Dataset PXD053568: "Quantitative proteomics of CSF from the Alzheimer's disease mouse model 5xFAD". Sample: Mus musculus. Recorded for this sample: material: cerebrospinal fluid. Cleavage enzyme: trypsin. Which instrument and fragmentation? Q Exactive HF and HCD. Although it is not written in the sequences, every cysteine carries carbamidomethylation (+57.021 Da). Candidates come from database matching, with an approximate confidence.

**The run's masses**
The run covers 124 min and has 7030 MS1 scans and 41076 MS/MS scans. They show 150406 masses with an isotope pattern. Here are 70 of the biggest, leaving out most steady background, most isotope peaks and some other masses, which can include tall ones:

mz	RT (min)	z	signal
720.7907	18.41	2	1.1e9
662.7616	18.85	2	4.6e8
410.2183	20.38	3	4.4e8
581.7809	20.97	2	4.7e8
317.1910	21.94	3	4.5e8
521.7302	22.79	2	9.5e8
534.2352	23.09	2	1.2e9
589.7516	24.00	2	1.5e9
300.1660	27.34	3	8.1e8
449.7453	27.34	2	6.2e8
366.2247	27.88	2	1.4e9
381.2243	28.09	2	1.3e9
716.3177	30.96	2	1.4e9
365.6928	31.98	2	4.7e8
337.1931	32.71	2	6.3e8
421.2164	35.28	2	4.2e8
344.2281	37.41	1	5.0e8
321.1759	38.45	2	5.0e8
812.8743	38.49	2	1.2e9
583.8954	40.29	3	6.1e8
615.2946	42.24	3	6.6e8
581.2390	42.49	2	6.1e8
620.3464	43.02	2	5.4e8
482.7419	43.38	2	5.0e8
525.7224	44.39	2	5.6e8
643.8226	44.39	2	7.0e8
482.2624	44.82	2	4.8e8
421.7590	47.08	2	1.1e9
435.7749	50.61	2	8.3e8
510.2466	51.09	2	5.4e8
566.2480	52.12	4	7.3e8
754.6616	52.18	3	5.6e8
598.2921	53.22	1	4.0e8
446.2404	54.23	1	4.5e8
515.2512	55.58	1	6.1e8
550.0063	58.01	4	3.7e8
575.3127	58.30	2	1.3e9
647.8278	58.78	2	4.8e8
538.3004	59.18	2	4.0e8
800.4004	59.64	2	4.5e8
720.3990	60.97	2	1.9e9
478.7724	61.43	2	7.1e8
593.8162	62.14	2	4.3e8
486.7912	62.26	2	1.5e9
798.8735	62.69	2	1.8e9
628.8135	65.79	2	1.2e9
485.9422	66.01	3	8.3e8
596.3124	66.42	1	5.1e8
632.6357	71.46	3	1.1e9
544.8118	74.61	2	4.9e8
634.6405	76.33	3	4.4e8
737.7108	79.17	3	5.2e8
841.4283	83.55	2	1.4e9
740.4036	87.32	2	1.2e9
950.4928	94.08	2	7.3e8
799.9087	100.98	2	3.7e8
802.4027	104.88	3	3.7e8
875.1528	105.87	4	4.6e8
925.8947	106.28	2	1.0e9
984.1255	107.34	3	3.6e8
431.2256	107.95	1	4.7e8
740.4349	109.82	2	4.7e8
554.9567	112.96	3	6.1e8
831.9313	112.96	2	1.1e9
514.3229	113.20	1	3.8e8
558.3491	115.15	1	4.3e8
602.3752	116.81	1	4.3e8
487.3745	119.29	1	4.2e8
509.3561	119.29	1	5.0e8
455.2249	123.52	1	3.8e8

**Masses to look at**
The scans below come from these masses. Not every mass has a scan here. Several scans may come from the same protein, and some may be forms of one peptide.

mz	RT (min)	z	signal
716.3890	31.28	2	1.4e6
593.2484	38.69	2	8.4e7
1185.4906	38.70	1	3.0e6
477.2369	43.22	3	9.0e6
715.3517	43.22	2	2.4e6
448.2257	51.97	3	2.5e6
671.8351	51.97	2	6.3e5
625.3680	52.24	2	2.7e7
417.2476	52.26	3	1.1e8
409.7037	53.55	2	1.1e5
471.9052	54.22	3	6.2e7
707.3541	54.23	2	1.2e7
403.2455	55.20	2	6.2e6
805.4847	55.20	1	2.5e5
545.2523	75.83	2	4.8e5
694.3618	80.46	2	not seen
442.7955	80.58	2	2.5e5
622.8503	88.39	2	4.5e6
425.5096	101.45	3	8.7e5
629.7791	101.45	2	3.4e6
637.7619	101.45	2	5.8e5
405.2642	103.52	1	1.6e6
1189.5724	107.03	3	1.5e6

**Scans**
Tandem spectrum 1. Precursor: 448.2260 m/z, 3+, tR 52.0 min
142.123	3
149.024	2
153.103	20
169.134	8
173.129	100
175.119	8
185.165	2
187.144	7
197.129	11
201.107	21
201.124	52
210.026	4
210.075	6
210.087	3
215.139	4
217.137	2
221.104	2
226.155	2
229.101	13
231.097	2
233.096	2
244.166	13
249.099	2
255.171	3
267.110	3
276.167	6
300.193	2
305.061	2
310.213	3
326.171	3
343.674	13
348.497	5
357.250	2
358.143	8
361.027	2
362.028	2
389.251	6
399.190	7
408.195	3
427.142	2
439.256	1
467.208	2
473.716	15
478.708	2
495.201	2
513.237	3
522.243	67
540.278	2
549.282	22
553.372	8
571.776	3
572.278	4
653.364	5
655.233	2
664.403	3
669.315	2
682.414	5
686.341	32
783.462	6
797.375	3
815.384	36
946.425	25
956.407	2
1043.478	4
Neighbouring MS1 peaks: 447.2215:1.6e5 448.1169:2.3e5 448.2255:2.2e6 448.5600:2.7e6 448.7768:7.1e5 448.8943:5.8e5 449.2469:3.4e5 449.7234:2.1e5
Potential peptides:
1. SLVPMEHCITR 0.99
Fragment annotation:
* 169.13 = internal-VP-CO
* 173.13 = a2
* 175.12 = y1
* 187.14 = internal-IT-CO
* 197.13 = internal-VP
* 201.11 = internal-PM-CO
* 201.12 = b2
* 215.14 = internal-IT
* 229.10 = internal-PM
* 249.10 = internal-EH-H2O
* 267.11 = internal-EH
* 276.17 = y2
* 300.19 = b3
* 310.21 = internal-LVP
* 343.67 = y5^2+
* 348.50 = y8^3+
* 358.14 = internal-PME
* 389.25 = y3
* 399.19 = y6-H2O^2+
* 408.20 = y6^2+
* 427.14 = internal-EHC
* 473.72 = y7^2+
* 495.20 = internal-PMEH
* 513.24 = y8-H2O^2+
* 522.24 = y8^2+
* 549.28 = y4
* 571.78 = y9^2+
* 572.28 = y9^2+ isotope
* 655.23 = internal-PMEHC
* 669.32 = y5-NH3
* 686.34 = y5
* 797.38 = y6-H2O
* 815.38 = y6
* 946.43 = y7
* 1043.48 = y8

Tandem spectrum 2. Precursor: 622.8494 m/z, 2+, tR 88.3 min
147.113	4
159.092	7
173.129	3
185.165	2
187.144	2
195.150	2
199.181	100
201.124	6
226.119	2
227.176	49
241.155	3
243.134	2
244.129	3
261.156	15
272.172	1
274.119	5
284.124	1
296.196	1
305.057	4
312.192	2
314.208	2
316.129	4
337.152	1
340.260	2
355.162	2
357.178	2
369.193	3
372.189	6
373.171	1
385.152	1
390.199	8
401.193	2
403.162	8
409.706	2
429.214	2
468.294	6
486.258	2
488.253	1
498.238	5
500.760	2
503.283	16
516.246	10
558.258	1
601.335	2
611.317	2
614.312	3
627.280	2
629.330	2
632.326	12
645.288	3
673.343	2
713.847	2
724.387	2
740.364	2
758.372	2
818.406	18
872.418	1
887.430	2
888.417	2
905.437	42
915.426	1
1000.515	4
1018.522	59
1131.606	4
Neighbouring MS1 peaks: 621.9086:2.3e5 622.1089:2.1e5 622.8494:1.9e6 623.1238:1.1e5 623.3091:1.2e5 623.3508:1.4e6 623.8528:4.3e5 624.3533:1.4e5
Potential peptides:
1. LILSWELENK 0.99
Fragment annotation:
* 147.11 = y1
* 159.09 = imm W
* 173.13 = internal-LS-CO
* 199.18 = a2
* 201.12 = internal-LS
* 227.18 = b2
* 243.13 = internal-EL
* 244.13 = y2-NH3
* 261.16 = y2
* 274.12 = internal-SW
* 296.20 = internal-ILS-H2O
* 314.21 = internal-ILS
* 316.13 = internal-WE
* 340.26 = b3
* 357.18 = internal-LEN
* 372.19 = y3-H2O
* 373.17 = y3-NH3
* 385.15 = internal-SWE-H2O
* 390.20 = y3
* 401.19 = y6-NH3^2+
* 403.16 = internal-SWE
* 409.71 = y6^2+
* 429.21 = internal-WEL
* 486.26 = y4-NH3
* 500.76 = y8-H2O^2+
* 503.28 = y4
* 516.25 = internal-LSWE
* 558.26 = internal-WELE
* 614.31 = y5-H2O
* 632.33 = y5
* 818.41 = y6
* 887.43 = y7-H2O
* 888.42 = y7-NH3
* 905.44 = y7
* 1000.52 = y8-H2O
* 1018.52 = y8
* 1131.61 = y9

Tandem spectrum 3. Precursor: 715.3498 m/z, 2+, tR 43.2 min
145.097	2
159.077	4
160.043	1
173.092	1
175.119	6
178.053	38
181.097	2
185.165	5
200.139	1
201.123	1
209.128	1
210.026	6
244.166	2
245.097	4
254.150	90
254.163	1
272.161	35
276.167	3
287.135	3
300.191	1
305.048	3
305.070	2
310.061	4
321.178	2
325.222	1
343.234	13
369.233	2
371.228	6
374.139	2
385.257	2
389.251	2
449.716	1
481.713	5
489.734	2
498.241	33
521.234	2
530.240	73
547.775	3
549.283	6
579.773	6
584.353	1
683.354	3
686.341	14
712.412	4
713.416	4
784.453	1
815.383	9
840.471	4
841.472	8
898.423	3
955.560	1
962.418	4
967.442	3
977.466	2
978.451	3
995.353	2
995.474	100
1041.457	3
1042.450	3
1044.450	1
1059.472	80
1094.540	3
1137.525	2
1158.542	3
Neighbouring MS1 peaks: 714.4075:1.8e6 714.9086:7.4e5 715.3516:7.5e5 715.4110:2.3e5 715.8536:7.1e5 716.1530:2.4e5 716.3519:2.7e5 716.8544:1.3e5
Against scan 1, the neutral mass is about 87.03 Da heavier. Shared peaks include that scan's y1, y2, y3, y4, y5 and y6.
Potential peptides:
1. ASLVPM(ox)EHCITR 0.99
Fragment annotation:
* 159.08 = b2
* 175.12 = y1
* 201.12 = internal-SL
* 244.17 = a3
* 245.10 = internal-PM(ox)
* 254.15 = b3-H2O
* 272.16 = b3
* 276.17 = y2
* 300.19 = internal-SLV
* 343.23 = a4
* 371.23 = b4
* 374.14 = internal-PM(ox)E
* 389.25 = y3
* 449.72 = y7-CH4SO^2+
* 481.71 = y7^2+
* 498.24 = y8-CH4SO^2+
* 521.23 = b9^2+
* 530.24 = y8^2+
* 547.78 = y9-CH4SO^2+
* 549.28 = y4
* 579.77 = y9^2+
* 683.35 = parent-CH4SO^2+
* 686.34 = y5
* 815.38 = y6
* 898.42 = y7-CH4SO
* 962.42 = y7
* 995.47 = y8-CH4SO
* 1041.46 = b9
* 1042.45 = y8-NH3
* 1059.47 = y8
* 1094.54 = y9-CH4SO
* 1158.54 = y9

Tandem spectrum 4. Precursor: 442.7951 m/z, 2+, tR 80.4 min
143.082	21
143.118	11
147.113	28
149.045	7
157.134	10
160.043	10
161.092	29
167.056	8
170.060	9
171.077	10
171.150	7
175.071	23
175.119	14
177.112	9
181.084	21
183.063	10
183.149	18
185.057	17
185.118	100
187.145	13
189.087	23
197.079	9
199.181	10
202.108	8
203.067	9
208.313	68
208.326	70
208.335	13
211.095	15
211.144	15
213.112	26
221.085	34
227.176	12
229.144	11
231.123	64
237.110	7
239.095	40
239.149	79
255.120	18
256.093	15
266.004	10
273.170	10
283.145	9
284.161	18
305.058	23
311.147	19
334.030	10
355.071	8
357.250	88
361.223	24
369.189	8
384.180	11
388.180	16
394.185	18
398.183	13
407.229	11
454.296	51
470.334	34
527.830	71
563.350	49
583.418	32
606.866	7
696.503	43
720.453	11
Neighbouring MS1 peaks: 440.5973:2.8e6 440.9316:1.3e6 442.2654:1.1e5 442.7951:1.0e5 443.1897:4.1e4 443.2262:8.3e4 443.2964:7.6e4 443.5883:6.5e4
Potential peptides:
1. STLLLPIK 0.99
Fragment annotation:
* 147.11 = y1
* 161.09 = a2
* 171.08 = b2-H2O
* 189.09 = b2
* 284.16 = b3-H2O
* 357.25 = y3
* 470.33 = y4
* 583.42 = y5
* 696.50 = y6

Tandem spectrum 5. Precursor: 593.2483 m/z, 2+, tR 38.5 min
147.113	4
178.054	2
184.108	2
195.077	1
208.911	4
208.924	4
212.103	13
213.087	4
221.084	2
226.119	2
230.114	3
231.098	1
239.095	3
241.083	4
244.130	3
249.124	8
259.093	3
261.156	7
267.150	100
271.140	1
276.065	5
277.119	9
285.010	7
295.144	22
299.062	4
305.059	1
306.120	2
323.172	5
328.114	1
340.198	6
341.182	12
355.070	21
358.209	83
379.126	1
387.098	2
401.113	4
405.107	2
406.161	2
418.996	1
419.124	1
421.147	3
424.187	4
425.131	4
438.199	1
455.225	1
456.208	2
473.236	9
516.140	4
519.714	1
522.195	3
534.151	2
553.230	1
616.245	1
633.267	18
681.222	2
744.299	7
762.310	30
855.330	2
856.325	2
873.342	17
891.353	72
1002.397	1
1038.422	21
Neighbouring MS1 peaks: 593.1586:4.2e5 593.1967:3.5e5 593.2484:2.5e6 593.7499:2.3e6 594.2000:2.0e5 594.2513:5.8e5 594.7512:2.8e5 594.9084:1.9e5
Potential peptides:
1. FFEECDPNK 0.99
Fragment annotation:
* 147.11 = y1
* 184.11 = internal-PN-CO
* 212.10 = internal-PN
* 213.09 = internal-DP
* 231.10 = internal-EE-CO
* 241.08 = internal-EE-H2O
* 244.13 = y2-NH3
* 249.12 = internal-FE-CO
* 259.09 = internal-EE
* 261.16 = y2
* 267.15 = a2
* 276.07 = internal-CD
* 277.12 = internal-FE
* 295.14 = b2
* 340.20 = y3-H2O
* 341.18 = y3-NH3
* 358.21 = y3
* 387.10 = internal-ECD-H2O
* 401.11 = internal-EEC-H2O
* 405.11 = internal-ECD
* 406.16 = internal-FEE
* 419.12 = internal-EEC
* 424.19 = b3
* 455.23 = y4-H2O
* 456.21 = y4-NH3
* 473.24 = y4
* 519.71 = y8^2+
* 534.15 = internal-EECD
* 553.23 = b4
* 616.25 = y5-NH3
* 633.27 = y5
* 744.30 = y6-H2O
* 762.31 = y6
* 873.34 = y7-H2O
* 891.35 = y7
* 1038.42 = y8

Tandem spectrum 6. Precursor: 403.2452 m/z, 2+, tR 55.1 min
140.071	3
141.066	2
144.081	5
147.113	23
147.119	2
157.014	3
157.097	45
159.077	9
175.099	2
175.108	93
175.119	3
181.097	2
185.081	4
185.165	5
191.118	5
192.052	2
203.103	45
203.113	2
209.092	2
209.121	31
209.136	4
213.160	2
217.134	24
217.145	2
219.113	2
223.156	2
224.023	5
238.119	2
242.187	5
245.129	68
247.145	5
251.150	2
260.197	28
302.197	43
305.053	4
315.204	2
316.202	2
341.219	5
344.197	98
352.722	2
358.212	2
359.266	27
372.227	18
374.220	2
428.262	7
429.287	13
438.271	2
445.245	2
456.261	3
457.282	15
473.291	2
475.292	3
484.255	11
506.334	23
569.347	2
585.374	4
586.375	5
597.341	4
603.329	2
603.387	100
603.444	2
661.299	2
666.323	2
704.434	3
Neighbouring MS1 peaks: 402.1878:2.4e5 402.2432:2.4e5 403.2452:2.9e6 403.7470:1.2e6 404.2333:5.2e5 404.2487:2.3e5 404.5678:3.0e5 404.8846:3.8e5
Potential peptides:
1. TTPFVIK 0.99
Fragment annotation:
* 147.11 = y1
* 175.11 = a2
* 185.17 = internal-VI-CO
* 203.10 = b2
* 213.16 = internal-VI
* 217.13 = internal-PF-CO
* 242.19 = y2-H2O
* 245.13 = internal-PF
* 247.15 = internal-FV
* 260.20 = y2
* 302.20 = y5^2+
* 344.20 = internal-PFV
* 352.72 = y6^2+
* 359.27 = y3
* 445.25 = internal-TPFV
* 457.28 = internal-PFVI
* 506.33 = y4
* 603.39 = y5
* 704.43 = y6

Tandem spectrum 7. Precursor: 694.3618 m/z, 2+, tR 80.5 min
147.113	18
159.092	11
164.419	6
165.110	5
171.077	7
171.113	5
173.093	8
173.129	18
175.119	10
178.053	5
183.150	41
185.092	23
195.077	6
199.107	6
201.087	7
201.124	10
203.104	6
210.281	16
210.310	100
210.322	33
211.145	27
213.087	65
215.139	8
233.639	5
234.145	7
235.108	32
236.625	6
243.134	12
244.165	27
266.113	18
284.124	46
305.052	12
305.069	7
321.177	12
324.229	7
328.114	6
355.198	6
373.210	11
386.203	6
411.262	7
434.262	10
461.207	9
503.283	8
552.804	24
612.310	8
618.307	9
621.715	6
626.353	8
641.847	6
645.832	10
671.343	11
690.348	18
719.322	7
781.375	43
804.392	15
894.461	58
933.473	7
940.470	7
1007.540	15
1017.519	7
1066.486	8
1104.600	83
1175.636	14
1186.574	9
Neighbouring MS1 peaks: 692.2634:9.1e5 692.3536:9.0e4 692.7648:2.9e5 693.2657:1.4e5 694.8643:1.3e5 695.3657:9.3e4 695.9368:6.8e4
Potential peptides:
1. DPAPIISMEISSK 0.99
Fragment annotation:
* 147.11 = y1
* 173.13 = internal-IS-CO
* 183.15 = internal-PI-CO
* 185.09 = a2
* 195.08 = b2-H2O
* 201.12 = internal-IS
* 211.15 = internal-PI
* 213.09 = b2
* 215.14 = internal-EI-CO
* 234.15 = y2
* 243.13 = internal-EI
* 266.11 = b3-H2O
* 284.12 = b3
* 321.18 = y3
* 324.23 = internal-PII
* 411.26 = internal-PIIS
* 434.26 = y4
* 461.21 = internal-ISME
* 552.80 = y10^2+
* 671.34 = internal-PIISME
* 781.38 = y7
* 894.46 = y8
* 1007.54 = y9
* 1104.60 = y10
* 1175.64 = y11

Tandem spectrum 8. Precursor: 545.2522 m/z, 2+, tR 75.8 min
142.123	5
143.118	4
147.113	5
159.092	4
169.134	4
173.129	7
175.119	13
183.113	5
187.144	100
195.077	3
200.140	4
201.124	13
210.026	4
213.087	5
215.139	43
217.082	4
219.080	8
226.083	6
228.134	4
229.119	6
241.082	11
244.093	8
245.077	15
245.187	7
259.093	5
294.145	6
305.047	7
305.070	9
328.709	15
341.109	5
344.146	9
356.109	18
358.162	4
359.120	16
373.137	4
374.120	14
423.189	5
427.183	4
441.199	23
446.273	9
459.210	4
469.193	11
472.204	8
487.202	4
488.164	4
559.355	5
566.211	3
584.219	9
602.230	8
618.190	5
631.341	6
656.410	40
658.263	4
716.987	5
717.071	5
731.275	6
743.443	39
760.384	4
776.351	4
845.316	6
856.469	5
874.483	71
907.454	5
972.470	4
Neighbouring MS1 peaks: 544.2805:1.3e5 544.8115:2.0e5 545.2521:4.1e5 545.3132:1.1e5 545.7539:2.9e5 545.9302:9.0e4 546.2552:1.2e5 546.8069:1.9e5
Potential peptides:
1. EEDIDENLL 0.85
2. none of these 0.15
Fragment annotation:
* 241.08 = b2-H2O
* 245.19 = y2
* 259.09 = b2
* 356.11 = b3-H2O
* 374.12 = b3
* 459.21 = a4
* 469.19 = b4-H2O
* 487.20 = b4
* 584.22 = b5-H2O
* 602.23 = b5
* 731.28 = b6
* 845.32 = b7

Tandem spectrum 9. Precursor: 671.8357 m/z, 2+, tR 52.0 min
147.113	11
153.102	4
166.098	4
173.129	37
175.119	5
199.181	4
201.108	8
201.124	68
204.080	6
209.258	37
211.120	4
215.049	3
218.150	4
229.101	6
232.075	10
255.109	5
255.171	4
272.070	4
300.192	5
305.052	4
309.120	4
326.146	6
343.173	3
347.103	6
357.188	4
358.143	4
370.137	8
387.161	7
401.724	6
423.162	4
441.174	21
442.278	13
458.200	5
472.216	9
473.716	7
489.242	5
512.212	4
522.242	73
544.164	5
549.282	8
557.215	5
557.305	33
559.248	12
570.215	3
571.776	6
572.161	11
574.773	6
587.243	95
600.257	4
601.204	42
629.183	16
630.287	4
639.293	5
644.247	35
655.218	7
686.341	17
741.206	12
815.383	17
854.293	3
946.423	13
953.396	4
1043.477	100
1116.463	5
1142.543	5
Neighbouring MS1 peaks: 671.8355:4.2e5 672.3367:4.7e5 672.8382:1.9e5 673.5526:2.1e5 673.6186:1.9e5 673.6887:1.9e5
The same neutral mass as scan 1, in a different charge state and at about the same time. Shared peaks include that scan's y4, y5, y6, y7, y7^2+, y8, y8^2+ and y9^2+.
Potential peptides:
1. SLVPMEHCITR 0.99
Fragment annotation:
* 173.13 = a2
* 175.12 = y1
* 201.11 = internal-PM-CO
* 201.12 = b2
* 229.10 = internal-PM
* 300.19 = b3
* 358.14 = internal-PME
* 473.72 = y7^2+
* 522.24 = y8^2+
* 549.28 = y4
* 571.78 = y9^2+
* 686.34 = y5
* 815.38 = y6
* 946.42 = y7
* 1043.48 = y8
* 1142.54 = y9

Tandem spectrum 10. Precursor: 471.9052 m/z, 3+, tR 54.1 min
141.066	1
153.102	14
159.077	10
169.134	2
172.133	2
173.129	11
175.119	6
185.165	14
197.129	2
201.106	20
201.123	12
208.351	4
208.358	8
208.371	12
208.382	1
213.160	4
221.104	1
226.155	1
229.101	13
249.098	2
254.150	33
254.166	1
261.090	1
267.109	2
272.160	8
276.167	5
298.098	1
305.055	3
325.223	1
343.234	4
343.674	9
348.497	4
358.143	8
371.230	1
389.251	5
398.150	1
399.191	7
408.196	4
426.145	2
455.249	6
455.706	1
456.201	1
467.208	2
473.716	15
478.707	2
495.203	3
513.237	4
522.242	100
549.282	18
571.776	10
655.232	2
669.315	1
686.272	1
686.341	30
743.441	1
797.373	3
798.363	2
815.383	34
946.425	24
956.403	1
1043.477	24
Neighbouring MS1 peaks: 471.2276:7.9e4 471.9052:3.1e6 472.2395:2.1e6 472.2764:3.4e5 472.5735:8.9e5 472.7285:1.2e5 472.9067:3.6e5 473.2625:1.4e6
Compared with scan 3, this peptide measures about 15.99 Da lighter. Recurring here: that scan's b3, b4, y1, y2, y3, y4, y5 and y6. Moved by the same mass, divided by the ion's charge: that scan's y7 to 946.43, y7^2+ to 473.72, y8 to 1043.48, y8^2+ to 522.24, y9^2+ to 571.78.
Potential peptides:
1. ASLVPMEHCITR 0.99
Fragment annotation:
* 141.07 = b2-H2O
* 159.08 = b2
* 169.13 = internal-VP-CO
* 173.13 = internal-SL-CO
* 175.12 = y1
* 185.17 = internal-LV-CO
* 197.13 = internal-VP
* 201.11 = internal-PM-CO
* 201.12 = internal-SL
* 213.16 = internal-LV
* 229.10 = internal-PM
* 249.10 = internal-EH-H2O
* 254.15 = b3-H2O
* 261.09 = internal-ME
* 267.11 = internal-EH
* 272.16 = b3
* 276.17 = y2
* 298.10 = internal-HC
* 343.23 = a4
* 343.67 = y5^2+
* 358.14 = internal-PME
* 371.23 = b4
* 389.25 = y3
* 398.15 = internal-MEH
* 399.19 = y6-H2O^2+
* 408.20 = y6^2+
* 473.72 = y7^2+
* 495.20 = internal-PMEH
* 522.24 = y8^2+
* 549.28 = y4
* 571.78 = y9^2+
* 655.23 = internal-PMEHC
* 669.32 = y5-NH3
* 686.34 = y5
* 797.37 = y6-H2O
* 798.36 = y6-NH3
* 815.38 = y6
* 946.43 = y7
* 1043.48 = y8

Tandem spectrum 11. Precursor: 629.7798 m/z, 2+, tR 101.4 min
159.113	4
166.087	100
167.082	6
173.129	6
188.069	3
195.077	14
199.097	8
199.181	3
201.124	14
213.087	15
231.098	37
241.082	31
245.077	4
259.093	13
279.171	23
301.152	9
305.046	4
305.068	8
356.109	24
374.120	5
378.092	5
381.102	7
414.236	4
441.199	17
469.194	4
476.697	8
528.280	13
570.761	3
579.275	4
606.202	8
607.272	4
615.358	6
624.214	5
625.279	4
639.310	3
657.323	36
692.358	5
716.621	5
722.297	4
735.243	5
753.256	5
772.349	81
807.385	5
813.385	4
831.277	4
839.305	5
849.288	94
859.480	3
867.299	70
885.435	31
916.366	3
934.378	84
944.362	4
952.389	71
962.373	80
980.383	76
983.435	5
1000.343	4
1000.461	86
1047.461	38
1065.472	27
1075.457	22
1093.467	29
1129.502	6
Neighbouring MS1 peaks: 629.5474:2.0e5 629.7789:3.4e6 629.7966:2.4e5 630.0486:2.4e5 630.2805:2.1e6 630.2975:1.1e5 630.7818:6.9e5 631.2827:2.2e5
Potential peptides:
1. EEDIDENLLF with a sodium ion in place of a proton (+21.982 Da) (unlocalised) 0.90
Fragment annotation:
* 166.09 = y1
* 231.10 = a2
* 241.08 = b2-H2O
* 245.08 = internal-ED
* 259.09 = b2
* 279.17 = y2
* 356.11 = b3-H2O
* 374.12 = b3
* 381.10 = internal-DE(na)N
* 469.19 = b4-H2O
* 639.31 = y5-H2O
* 657.32 = y5
* 735.24 = b6-H2O
* 753.26 = b6
* 772.35 = y6
* 839.31 = a7
* 849.29 = b7-H2O
* 867.30 = b7
* 885.44 = y7
* 952.39 = a8
* 962.37 = b8-H2O
* 980.38 = b8
* 983.44 = y8-NH3
* 1000.46 = y8
* 1065.47 = a9
* 1075.46 = b9-H2O
* 1093.47 = b9
* 1129.50 = y9

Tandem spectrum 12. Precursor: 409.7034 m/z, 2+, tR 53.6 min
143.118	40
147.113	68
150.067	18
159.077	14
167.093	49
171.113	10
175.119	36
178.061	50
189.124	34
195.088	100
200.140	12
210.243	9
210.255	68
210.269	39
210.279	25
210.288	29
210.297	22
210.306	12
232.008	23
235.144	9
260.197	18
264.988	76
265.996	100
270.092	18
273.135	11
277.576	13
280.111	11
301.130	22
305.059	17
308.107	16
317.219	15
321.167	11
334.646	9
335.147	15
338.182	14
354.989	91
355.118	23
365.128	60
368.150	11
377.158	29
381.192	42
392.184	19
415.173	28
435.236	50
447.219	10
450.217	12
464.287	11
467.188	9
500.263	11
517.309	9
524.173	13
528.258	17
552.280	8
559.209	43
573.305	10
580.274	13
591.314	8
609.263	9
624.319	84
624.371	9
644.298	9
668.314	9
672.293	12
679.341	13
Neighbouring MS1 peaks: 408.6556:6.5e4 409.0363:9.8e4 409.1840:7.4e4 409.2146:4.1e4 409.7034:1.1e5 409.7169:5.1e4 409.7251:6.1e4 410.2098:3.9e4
Potential peptides:
1. GHCFGIK 0.99
Fragment annotation:
* 147.11 = y1
* 167.09 = a2
* 195.09 = b2
* 260.20 = y2
* 280.11 = b5^2+
* 317.22 = y3
* 355.12 = b3
* 365.13 = internal-CFG
* 381.19 = y6^2+
* 464.29 = y4
* 559.21 = b5
* 624.32 = y5
* 644.30 = a6
* 672.29 = b6

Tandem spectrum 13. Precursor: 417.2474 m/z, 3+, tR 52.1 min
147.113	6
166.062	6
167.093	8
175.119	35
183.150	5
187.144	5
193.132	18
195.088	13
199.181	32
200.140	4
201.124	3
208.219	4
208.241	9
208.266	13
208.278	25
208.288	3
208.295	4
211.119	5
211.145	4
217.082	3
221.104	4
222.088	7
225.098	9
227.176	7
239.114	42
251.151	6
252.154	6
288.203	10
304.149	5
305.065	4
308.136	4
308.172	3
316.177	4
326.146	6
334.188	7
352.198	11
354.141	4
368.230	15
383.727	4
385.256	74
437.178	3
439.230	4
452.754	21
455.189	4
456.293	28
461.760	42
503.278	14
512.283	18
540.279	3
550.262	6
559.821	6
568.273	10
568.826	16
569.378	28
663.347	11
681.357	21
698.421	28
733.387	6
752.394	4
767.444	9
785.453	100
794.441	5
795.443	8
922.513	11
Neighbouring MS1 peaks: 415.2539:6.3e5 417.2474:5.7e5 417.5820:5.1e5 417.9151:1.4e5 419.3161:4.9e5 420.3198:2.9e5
Potential peptides:
1. ILTHSELAPLR 0.99
Fragment annotation:
* 175.12 = y1
* 183.15 = internal-PL-CO
* 193.13 = y3^2+
* 199.18 = a2
* 211.12 = internal-TH-CO
* 211.15 = internal-PL
* 217.08 = internal-SE
* 221.10 = internal-TH-H2O
* 225.10 = internal-HS
* 227.18 = b2
* 239.11 = internal-TH
* 288.20 = y2
* 308.14 = internal-THS-H2O
* 326.15 = internal-THS
* 334.19 = internal-LTH-H2O
* 352.20 = internal-LTH
* 354.14 = internal-HSE
* 368.23 = y3-NH3
* 385.26 = y3
* 439.23 = internal-LTHS
* 452.75 = y8-H2O^2+
* 455.19 = internal-THSE
* 456.29 = y4
* 461.76 = y8^2+
* 503.28 = y9-H2O^2+
* 512.28 = y9^2+
* 559.82 = y10-H2O^2+
* 568.83 = y10^2+
* 569.38 = y5
* 663.35 = b6-H2O
* 681.36 = b6
* 698.42 = y6
* 767.44 = y7-H2O
* 785.45 = y7
* 794.44 = b7
* 922.51 = y8

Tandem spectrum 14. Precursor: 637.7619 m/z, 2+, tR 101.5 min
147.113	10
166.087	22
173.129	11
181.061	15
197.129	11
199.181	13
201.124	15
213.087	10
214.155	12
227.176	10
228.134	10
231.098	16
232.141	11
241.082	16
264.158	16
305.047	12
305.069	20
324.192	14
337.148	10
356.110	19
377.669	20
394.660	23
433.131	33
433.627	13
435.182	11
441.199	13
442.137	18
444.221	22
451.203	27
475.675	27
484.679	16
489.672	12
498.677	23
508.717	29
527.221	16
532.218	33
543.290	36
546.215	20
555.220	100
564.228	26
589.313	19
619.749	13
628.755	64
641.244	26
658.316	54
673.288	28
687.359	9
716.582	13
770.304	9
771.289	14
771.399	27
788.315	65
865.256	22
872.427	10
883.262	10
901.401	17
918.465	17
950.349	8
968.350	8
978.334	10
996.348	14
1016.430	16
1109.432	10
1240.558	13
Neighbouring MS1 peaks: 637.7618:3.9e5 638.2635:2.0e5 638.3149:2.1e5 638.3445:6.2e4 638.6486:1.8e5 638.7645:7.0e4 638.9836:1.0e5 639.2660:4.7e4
Against scan 11, the neutral mass is about 15.96 Da heavier. Recurring here: that scan's y1. Moved by the same mass: that scan's b7 to 883.26, b8 to 996.35, b9 to 1109.43, y5 to 673.29, y6 to 788.32.
Potential peptides:
1. EEDIDENLLF plus a calcium ion in place of two protons (+37.947 Da), site not determined 0.90
Fragment annotation:
* 166.09 = y1
* 231.10 = a2
* 241.08 = b2-H2O
* 356.11 = b3-H2O
* 628.76 = parent-H2O^2+
* 673.29 = y5
* 770.30 = y6-H2O
* 771.29 = y6-NH3
* 788.32 = y6
* 865.26 = b7-H2O
* 883.26 = b7
* 901.40 = y7
* 968.35 = a8
* 978.33 = b8-H2O
* 996.35 = b8
* 1016.43 = y8
* 1109.43 = b9

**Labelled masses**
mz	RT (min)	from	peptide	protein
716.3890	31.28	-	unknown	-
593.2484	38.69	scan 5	FFEECDPNK	Sparcl1
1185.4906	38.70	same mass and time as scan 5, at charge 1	FFEECDPNK	Sparcl1
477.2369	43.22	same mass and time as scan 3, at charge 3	ASLVPM(ox)EHCITR	Sparcl1
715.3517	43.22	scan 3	ASLVPM(ox)EHCITR	Sparcl1
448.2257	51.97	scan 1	SLVPMEHCITR	Sparcl1
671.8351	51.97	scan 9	SLVPMEHCITR	Sparcl1
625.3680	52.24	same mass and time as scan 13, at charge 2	ILTHSELAPLR	Sparcl1
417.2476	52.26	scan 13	ILTHSELAPLR	Sparcl1
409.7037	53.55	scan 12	GHCFGIK	Sparcl1
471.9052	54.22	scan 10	ASLVPMEHCITR	Sparcl1
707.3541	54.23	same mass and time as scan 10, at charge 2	ASLVPMEHCITR	Sparcl1
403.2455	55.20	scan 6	TTPFVIK	Ifnar2 (or a close relative)
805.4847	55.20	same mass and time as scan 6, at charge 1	TTPFVIK	Ifnar2 (or a close relative)
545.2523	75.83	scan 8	EEDIDENLL	Sparcl1
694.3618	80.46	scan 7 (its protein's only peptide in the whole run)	DPAPIISMEISSK	Sema3e (rests on one peptide)
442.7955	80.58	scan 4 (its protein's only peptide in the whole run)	STLLLPIK	Tmem130 (rests on one peptide)
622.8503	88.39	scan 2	LILSWELENK	Ifnar2 (or a close relative)
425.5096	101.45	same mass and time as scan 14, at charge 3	EEDIDENLLF with a calcium ion in place of two protons (+37.947 Da); the site is not settled	Sparcl1
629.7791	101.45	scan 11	EEDIDENLLF with a sodium ion in place of a proton (+21.982 Da); the site is not settled	Sparcl1
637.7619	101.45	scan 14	EEDIDENLLF with a calcium ion in place of two protons (+37.947 Da) (unlocalised)	Sparcl1
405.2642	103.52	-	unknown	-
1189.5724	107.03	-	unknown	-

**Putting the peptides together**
- Scans 1, 3, 5, 8, 9, 10, 11, 12, 13 and 14: 7 peptides of SPARC-like protein 1 (Sparcl1, P70663). These scans cover residues 593-624 and 634-650 of its 650 residues.
- Scans 2 and 6: 2 peptides of Isoform 3 of Interferon alpha/beta receptor 2 (Ifnar2, O35664-3). These scans cover residues 50-59 and 168-174 of its 248 residues. Each could also come from a close relative.